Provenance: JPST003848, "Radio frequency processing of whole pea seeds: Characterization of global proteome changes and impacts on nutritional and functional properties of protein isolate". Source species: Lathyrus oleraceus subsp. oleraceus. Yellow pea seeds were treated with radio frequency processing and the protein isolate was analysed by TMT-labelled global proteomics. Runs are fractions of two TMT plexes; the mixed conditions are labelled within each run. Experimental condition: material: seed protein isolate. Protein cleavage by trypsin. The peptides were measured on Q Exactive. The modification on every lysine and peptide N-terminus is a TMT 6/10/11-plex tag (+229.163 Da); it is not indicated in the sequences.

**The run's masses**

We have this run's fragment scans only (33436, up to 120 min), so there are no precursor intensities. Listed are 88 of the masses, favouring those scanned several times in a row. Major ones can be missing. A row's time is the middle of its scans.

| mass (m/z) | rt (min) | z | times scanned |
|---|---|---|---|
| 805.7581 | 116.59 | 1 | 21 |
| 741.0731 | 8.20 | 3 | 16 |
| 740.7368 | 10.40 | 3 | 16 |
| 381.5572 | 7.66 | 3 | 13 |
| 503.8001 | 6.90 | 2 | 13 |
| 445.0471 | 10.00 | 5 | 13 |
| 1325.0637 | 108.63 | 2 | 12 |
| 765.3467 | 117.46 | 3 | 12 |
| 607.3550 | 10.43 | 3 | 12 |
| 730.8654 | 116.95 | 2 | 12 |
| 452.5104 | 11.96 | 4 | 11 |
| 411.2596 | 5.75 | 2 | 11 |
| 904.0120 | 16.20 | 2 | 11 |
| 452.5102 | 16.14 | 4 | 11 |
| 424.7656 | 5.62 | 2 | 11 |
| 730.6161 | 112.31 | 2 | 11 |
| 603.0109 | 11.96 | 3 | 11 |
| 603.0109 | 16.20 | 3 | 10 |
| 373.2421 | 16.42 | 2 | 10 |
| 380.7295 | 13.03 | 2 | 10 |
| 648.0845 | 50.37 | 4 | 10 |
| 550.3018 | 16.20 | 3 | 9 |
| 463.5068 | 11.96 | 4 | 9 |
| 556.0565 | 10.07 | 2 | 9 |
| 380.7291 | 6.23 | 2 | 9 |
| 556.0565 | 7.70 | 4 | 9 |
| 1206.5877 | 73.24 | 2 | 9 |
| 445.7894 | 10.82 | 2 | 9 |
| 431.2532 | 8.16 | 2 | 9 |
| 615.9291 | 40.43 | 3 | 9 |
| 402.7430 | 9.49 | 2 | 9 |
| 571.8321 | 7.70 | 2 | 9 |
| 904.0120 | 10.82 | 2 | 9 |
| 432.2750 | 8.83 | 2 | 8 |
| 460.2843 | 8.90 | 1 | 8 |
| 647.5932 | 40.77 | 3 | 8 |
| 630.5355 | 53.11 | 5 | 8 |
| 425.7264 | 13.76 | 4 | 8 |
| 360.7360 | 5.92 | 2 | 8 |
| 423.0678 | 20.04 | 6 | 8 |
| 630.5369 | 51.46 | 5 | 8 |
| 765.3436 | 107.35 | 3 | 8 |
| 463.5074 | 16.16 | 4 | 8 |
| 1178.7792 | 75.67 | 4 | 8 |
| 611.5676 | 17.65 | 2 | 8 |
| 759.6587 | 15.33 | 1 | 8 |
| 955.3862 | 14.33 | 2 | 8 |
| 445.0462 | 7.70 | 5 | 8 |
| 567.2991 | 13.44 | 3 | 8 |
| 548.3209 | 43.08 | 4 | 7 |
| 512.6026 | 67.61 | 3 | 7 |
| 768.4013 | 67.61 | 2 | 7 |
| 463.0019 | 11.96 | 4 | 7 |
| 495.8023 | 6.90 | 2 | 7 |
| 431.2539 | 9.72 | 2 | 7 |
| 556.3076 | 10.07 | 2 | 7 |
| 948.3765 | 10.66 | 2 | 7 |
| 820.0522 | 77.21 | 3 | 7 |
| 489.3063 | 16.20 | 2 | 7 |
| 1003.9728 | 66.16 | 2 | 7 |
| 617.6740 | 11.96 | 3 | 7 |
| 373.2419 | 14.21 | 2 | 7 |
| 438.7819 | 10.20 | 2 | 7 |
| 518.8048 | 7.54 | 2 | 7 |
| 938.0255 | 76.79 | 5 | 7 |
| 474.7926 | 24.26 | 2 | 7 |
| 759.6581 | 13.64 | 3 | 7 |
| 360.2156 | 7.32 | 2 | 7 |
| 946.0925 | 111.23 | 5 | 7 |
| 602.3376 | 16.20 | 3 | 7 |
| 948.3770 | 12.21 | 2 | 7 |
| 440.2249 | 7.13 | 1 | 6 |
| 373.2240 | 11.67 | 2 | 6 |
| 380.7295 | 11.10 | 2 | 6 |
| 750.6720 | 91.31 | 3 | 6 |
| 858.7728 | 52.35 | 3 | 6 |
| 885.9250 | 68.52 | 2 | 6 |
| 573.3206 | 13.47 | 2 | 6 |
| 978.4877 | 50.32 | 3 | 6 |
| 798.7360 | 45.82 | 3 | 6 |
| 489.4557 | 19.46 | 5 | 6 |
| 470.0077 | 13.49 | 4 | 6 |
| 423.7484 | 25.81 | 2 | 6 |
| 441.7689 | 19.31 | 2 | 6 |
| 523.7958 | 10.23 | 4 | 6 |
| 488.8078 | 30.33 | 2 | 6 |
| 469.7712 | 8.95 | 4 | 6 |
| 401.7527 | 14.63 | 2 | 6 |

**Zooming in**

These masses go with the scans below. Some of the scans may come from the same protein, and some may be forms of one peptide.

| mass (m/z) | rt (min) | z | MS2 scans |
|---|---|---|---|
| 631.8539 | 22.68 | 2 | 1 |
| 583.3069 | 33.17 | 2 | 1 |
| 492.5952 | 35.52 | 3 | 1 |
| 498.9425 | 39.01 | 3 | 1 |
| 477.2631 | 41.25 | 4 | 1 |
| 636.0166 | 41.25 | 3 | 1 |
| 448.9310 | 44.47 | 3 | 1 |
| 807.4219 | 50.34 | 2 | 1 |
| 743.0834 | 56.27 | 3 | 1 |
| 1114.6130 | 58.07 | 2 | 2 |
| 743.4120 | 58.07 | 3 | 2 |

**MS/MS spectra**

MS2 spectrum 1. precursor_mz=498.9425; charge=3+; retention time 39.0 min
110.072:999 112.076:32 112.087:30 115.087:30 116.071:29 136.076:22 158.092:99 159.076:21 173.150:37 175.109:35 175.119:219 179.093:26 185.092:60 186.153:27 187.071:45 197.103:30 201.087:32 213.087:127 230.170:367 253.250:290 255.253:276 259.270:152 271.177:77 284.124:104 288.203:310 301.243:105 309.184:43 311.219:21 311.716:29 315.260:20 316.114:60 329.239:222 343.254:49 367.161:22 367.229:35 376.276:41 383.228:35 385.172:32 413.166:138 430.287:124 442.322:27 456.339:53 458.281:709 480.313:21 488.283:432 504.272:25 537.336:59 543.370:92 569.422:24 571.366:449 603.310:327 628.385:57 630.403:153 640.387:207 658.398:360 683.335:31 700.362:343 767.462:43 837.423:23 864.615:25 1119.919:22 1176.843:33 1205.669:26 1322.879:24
Possible identities:
1) VELSHPDAELR - 0.99
Peak identities: imm. H at 110.072, b2 at 458.281, b3 at 571.366, y4 at 488.283, intact tag at 230.170, b4 at 658.398, y6 at 700.362, y5 at 603.310, y2 at 288.203, b1 at 329.239, y1 at 175.119, b4-H2O at 640.387, a4 at 630.403, internal-PDAE at 413.166, internal-PD at 213.087, a2 at 430.287, a1 at 301.243, internal-PDA at 284.124, y1-NH3 at 158.092, a3 at 543.370, y2-NH3 at 271.177, internal-DAE at 316.114, internal-PD-CO at 185.092, internal-DA at 187.071, internal-AE at 201.087, y6-NH3 at 683.335, imm. R-NH3 at 112.087, b7++ at 504.272, y7 at 837.423, internal-DA-CO at 159.076

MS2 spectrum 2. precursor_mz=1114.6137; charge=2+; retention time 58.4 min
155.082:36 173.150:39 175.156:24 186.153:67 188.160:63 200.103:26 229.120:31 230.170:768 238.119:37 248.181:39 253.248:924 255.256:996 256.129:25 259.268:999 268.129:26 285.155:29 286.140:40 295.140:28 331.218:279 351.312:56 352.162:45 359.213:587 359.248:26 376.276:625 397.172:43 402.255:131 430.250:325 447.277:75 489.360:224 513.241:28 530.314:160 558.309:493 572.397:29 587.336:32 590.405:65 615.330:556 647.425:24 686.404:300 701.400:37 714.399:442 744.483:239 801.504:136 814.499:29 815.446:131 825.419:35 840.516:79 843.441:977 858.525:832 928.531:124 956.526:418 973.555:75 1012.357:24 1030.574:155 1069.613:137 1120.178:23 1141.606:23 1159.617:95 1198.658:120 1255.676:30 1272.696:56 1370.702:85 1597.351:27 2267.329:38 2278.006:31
Possible identities:
1) EAQGVEIIEGN[Deamidated]GGPGTIK - 0.99
Peak identities: b6 at 843.441, y7 at 858.525, intact tag at 230.170, y1 at 376.276, b1 at 359.213, b4 at 615.330, b3 at 558.309, b5 at 714.399, b7 at 956.526, b2 at 430.250, a5 at 686.404, a1 at 331.218, y5 at 744.483, y2 at 489.360, a3 at 530.314, y9 at 1030.574, b8 at 1069.613, y6 at 801.504, a6 at 815.446, a2 at 402.255, a7 at 928.531, b9 at 1198.658, y10 at 1159.617, b11 at 1370.702, y7-H2O at 840.516, y8 at 973.555, y3 at 590.405, y11 at 1272.696, internal-GVE at 286.140, internal-PGT-H2O at 238.119, internal-GP at 155.082, a4 at 587.336, internal-VE at 229.120, b10 at 1255.676, y3-H2O at 572.397, internal-QGV at 285.155, internal-AQ at 200.103, internal-GVE-H2O at 268.129, y1-NH3 at 359.248, internal-PGT at 256.129, y4 at 647.425, y10-H2O at 1141.606

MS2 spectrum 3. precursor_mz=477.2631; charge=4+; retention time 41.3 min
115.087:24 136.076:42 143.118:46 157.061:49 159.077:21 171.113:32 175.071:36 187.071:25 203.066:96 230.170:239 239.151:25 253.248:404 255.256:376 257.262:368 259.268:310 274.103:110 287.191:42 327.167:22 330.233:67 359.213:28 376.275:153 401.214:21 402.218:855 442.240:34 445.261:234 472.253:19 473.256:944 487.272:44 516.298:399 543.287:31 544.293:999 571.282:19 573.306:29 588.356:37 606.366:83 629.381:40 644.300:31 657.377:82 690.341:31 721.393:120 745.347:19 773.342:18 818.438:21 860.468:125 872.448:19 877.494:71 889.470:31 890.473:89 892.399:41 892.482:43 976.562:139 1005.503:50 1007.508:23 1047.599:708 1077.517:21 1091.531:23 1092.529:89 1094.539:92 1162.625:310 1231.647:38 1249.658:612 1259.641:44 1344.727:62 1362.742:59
Possible identities:
1) GDAALSDAVRDETK - 0.99
Peak identities: b4 at 544.293, b3 at 473.256, b2 at 402.218, y7 at 1047.599, y9 at 1249.658, a4 at 516.298, y8 at 1162.625, intact tag at 230.170, a3 at 445.261, y1 at 376.275, y6 at 976.562, y5-NH3 at 860.468, y4 at 721.393, internal-SDA at 274.103, internal-SD at 203.066, y3 at 606.366, b5 at 657.377, y5 at 877.494, y10-H2O at 1344.727, y10 at 1362.742, internal-AV-CO at 143.118, b1 at 287.191, a5 at 629.381, y9-H2O at 1231.647, y3-H2O at 588.356, internal-SD-CO at 175.071, internal-DAVR at 442.240, internal-AV at 171.113, y8-NH3++ at 573.306, internal-DA at 187.071, internal-DA-CO at 159.077

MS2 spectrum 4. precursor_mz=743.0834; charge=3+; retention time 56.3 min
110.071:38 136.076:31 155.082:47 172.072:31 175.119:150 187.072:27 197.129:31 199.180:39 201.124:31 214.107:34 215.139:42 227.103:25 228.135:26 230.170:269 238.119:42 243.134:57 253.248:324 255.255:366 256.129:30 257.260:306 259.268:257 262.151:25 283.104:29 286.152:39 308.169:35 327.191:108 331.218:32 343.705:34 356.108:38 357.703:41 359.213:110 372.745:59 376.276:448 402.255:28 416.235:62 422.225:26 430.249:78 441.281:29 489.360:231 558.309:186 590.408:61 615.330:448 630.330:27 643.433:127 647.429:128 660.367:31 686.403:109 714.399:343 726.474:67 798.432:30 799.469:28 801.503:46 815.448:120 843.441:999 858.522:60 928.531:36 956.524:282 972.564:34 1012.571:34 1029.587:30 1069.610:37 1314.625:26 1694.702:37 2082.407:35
Compared with scan 2, the neutral mass is about 0.98 Da lighter. Shared peaks include that scan's b7, b8, y1, y2, y3, y4, y6 and y7. Moved by the same mass: that scan's y8 to 972.564, y9 to 1029.587.
Possible identities:
1) EAQGVEIIEGNGGPGTIK - 0.99
Peak identities: b6 at 843.441, y1 at 376.276, b4 at 615.330, b5 at 714.399, b7 at 956.524, intact tag at 230.170, y2 at 489.360, b3 at 558.309, y4 at 647.429, a6 at 815.448, b1 at 359.213, a5 at 686.403, b2 at 430.249, y5-H2O at 726.474, y3 at 590.408, y7 at 858.522, y5++ at 372.745, internal-EI at 243.134, internal-GP at 155.082, y6 at 801.503, internal-TI at 215.139, internal-PGT-H2O at 238.119, b8 at 1069.610, a7 at 928.531, y9-NH3 at 1012.571, y8 at 972.564, a1 at 331.218, internal-GN at 172.072, internal-TI-H2O at 197.129, y9 at 1029.587, internal-PGT at 256.129, a2 at 402.255, internal-EG at 187.072

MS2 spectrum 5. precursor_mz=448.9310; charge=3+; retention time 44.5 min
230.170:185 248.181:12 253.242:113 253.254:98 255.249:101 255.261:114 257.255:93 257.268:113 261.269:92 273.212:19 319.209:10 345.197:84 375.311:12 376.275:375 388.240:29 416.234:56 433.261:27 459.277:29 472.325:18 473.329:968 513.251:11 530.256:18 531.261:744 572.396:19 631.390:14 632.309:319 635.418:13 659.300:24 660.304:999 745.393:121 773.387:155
Possible identities:
1) DADEIVPK - 0.99
Peak identities: b4 at 660.304, y2 at 473.329, b3 at 531.261, y1 at 376.275, a4 at 632.309, intact tag at 230.170, b5 at 773.387, a5 at 745.393, b1 at 345.197, b2 at 416.234, a2 at 388.240, y3 at 572.396, b3-H2O at 513.251

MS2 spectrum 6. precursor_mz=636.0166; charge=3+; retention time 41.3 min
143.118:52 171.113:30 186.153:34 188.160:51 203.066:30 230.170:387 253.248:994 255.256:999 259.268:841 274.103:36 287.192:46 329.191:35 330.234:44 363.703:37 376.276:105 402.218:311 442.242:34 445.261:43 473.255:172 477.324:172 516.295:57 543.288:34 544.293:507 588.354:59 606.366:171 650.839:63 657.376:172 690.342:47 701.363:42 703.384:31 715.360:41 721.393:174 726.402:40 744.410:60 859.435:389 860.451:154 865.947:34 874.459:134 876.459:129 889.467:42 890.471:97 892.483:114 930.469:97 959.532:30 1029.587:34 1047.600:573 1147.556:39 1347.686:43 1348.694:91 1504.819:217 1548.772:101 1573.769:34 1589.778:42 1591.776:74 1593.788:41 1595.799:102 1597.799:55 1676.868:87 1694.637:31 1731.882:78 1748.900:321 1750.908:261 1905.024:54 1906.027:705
Same neutral mass as scan 3, in a different charge state and at about the same time. Shared peaks include that scan's b2, b3, b4, b5, y1, y3, y4 and y7.
Possible identities:
1) GDAALSDAVRDETK - 0.99
Peak identities: precursor at 1906.027, y7 at 1047.600, b4 at 544.293, b7 at 859.435, intact tag at 230.170, b2 at 402.218, y12 at 1504.819, y4 at 721.393, b5 at 657.376, b3 at 473.255, y2 at 477.324, y3 at 606.366, y1 at 376.276, b8 at 930.469, b11++ at 650.839, b6 at 744.410, y3-H2O at 588.354, a4 at 516.295, b1 at 287.192, a3 at 445.261, b12++ at 715.360, b6-H2O at 726.402, internal-SDA at 274.103, y7-H2O at 1029.587, internal-DAVR at 442.242, y4-H2O at 703.384, y6-NH3 at 959.532

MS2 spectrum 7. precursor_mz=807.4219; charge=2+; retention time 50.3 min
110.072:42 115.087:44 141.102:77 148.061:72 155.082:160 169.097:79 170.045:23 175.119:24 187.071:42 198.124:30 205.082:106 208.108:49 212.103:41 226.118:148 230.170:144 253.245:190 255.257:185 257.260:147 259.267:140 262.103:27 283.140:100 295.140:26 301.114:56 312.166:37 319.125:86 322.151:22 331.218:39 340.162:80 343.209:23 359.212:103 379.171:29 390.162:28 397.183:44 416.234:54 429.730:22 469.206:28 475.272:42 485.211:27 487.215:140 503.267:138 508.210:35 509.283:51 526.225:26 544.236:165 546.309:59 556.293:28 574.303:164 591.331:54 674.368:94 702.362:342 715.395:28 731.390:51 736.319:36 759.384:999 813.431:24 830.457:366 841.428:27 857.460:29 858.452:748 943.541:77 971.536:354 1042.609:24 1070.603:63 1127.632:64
Possible identities:
1) EGSAQGVLVGPAGGGE - 0.99
Peak identities: b6 at 759.384, b7 at 858.452, a7 at 830.457, b8 at 971.536, b5 at 702.362, y7 at 544.236, b4 at 574.303, internal-GP at 155.082, internal-GPA at 226.118, intact tag at 230.170, y6 at 487.215, b3 at 503.267, y2 at 205.082, b1 at 359.212, internal-GPAG at 283.140, a5 at 674.368, y4 at 319.125, internal-PAGGG at 340.162, internal-PA at 169.097, internal-PA-CO at 141.102, a8 at 943.541, y1 at 148.061, b10 at 1127.632, b9 at 1070.603, a4 at 546.309, y4-H2O at 301.114, b2 at 416.234, a6 at 731.390, a3 at 475.272, y2-H2O at 187.071, a1 at 331.218, y5 at 390.162, b4-H2O at 556.293, y6-H2O at 469.206, b7-NH3 at 841.428, y3 at 262.103, y7-H2O at 526.225, a9 at 1042.609

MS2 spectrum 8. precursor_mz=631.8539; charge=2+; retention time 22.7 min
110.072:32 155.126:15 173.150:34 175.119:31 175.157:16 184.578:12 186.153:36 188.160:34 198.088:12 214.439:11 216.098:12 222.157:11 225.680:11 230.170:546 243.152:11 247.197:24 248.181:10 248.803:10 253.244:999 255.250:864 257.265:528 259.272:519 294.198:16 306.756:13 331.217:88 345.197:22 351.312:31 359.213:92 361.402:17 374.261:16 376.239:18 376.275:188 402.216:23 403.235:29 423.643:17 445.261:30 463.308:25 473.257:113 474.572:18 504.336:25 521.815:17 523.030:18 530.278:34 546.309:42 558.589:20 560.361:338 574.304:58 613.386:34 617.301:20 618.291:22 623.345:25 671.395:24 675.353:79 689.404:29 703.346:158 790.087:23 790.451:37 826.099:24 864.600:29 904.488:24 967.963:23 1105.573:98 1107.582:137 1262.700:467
Possible identities:
1) ENTEPSK - 0.99
Peak identities: intact tag at 230.170, precursor at 1262.700, y3 at 560.361, y1 at 376.275, b4 at 703.346, b2 at 473.257, b1 at 359.213, a1 at 331.217, a4 at 675.353, b3 at 574.304, a3 at 546.309, y5 at 790.451, a2 at 445.261, y4 at 689.404, precursor-NH3++ at 623.345, y2 at 463.308, y4-H2O at 671.395, y6 at 904.488

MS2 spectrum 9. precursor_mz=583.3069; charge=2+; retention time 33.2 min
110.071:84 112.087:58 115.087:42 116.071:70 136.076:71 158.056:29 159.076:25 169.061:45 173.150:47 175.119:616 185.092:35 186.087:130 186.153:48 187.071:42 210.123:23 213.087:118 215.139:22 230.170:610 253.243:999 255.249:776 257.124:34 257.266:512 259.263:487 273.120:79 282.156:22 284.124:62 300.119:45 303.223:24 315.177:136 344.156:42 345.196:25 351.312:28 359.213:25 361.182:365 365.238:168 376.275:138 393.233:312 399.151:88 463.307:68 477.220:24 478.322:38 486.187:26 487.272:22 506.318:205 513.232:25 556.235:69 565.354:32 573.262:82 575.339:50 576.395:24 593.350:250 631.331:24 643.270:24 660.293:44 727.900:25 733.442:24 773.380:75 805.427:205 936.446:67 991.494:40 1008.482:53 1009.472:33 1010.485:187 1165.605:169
Possible identities:
1) YLSPDADR - 0.99
Peak identities: y1 at 175.119, intact tag at 230.170, y3 at 361.182, b1 at 393.233, b3 at 593.350, b5 at 805.427, b2 at 506.318, precursor at 1165.605, a1 at 365.238, internal-PDAD at 399.151, y5 at 573.262, y2-NH3 at 273.120, y7 at 773.380, imm. Y at 136.076, y5-NH3 at 556.235, internal-PDA at 284.124, imm. R-NH3 at 112.087, b3-H2O at 575.339, internal-SPD at 300.119, y6 at 660.293, y3-NH3 at 344.156, b7 at 991.494, a2 at 478.322, a3 at 565.354, y6-NH3 at 643.270

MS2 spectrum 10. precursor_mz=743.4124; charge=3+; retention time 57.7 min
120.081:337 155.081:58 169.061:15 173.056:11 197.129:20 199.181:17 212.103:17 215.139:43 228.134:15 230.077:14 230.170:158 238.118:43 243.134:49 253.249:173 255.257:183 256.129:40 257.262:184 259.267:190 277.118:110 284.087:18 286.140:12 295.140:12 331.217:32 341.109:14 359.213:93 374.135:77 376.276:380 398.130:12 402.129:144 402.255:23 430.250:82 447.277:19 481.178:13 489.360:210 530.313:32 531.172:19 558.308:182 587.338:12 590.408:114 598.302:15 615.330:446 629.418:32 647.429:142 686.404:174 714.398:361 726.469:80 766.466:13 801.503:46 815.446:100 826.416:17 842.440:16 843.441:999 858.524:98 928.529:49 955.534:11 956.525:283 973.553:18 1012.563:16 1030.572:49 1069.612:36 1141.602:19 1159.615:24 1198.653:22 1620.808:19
Same neutral mass as scan 2, at another charge. The peaks in common include scan 2's y2, y3, y4, y6, y7, y8, y9 and y10.
Possible identities:
1) EAQGVEIIEGN[Deamidated]GGPGTIK - 0.99
Peak identities: b6 at 843.441, b4 at 615.330, y1 at 376.276, b5 at 714.398, b7 at 956.525, y2 at 489.360, b3 at 558.308, a5 at 686.404, intact tag at 230.170, y4 at 647.429, y3 at 590.408, a6 at 815.446, y7 at 858.524, b1 at 359.213, b2 at 430.250, y5-H2O at 726.469, internal-GP at 155.081, a7 at 928.529, internal-EI at 243.134, y9 at 1030.572, y6 at 801.503, internal-PGT-H2O at 238.118, internal-TI at 215.139, internal-PGT at 256.129, b8 at 1069.612, y4-H2O at 629.418, a3 at 530.313, a1 at 331.217, y10 at 1159.615, a2 at 402.255, b9 at 1198.653, internal-TI-H2O at 197.129, y10-H2O at 1141.602, b15-H2O at 1620.808, y8 at 973.553, internal-GGP at 212.103, b6-NH3 at 826.416, y9-H2O at 1012.563, b4-NH3 at 598.302, internal-GN[Deamidated]G at 230.077, a4 at 587.338, internal-GVE at 286.140, y8-H2O at 955.534, internal-GN[Deamidated] at 173.056

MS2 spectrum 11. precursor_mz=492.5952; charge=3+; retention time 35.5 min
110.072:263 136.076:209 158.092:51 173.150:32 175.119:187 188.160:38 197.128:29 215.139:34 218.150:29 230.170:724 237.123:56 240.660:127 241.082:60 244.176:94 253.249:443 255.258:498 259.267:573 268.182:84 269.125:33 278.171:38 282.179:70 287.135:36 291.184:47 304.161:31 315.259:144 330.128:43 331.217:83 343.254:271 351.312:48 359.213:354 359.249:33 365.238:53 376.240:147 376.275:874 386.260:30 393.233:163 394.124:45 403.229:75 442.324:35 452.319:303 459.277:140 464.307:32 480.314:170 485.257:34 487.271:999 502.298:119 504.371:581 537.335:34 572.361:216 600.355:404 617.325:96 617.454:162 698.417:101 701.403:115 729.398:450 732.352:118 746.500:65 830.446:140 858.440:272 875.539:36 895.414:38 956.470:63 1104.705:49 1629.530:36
Possible identities:
1) LHTYDDVVER - 0.99
Peak identities: intact tag at 230.170, a2 at 452.319, b1 at 343.254, imm. H at 110.072, imm. Y at 136.076, y1 at 175.119, b2 at 480.314, a1 at 315.259, b2++ at 240.660, y4 at 502.298, y6 at 732.352, y5 at 617.325, y3 at 403.229, b3-H2O++ at 282.179, b6-H2O at 956.470, y1-NH3 at 158.092, b3++ at 291.184, internal-YDD at 394.124, internal-DDV at 330.128, y7 at 895.414, y2-NH3 at 287.135, y2 at 304.161

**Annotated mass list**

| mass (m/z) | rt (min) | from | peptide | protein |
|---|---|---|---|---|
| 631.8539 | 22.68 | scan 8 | ENTEPSK | Stress-response A/B barrel domain-containing protein (A0A9D4X7K7) |
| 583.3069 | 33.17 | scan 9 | YLSPDADR | ubiquitinyl hydrolase 1 (A0A9D4WSE1) |
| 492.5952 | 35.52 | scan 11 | LHTYDDVVER | a variant or close relative of ubiquitinyl hydrolase 1 (A0A9D4WSE1) |
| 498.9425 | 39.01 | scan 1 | VELSHPDAELR | ubiquitinyl hydrolase 1 (A0A9D4WSE1) |
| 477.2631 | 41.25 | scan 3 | GDAALSDAVRDETK | ABA-responsive protein ABR17 (Q06931) |
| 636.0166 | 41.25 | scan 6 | GDAALSDAVRDETK | ABA-responsive protein ABR17 (Q06931) |
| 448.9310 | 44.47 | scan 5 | DADEIVPK | ABA-responsive protein ABR17 (Q06931) |
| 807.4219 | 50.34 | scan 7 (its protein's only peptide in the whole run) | EGSAQGVLVGPAGGGE | Prefoldin subunit 2 (A0A9D4WZ13) (rests on one peptide) |
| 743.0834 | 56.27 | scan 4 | EAQGVEIIEGNGGPGTIK | ABA-responsive protein ABR17 (Q06931) |
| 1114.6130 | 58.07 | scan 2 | EAQGVEIIEGN[Deamidated]GGPGTIK | ABA-responsive protein ABR17 (Q06931) |
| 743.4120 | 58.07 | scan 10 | EAQGVEIIEGN[Deamidated]GGPGTIK | ABA-responsive protein ABR17 (Q06931) |

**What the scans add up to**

- Scans 1, 9 and 11: 3 peptides of ubiquitinyl hydrolase 1 (KIW84_053216, A0A9D4WSE1) or of its close relatives.
- Scans 2, 3, 4, 5, 6 and 10: 3 peptides of ABA-responsive protein ABR17 (Q06931). These scans cover residues 26-33, 37-54 and 124-137 of its 157 residues.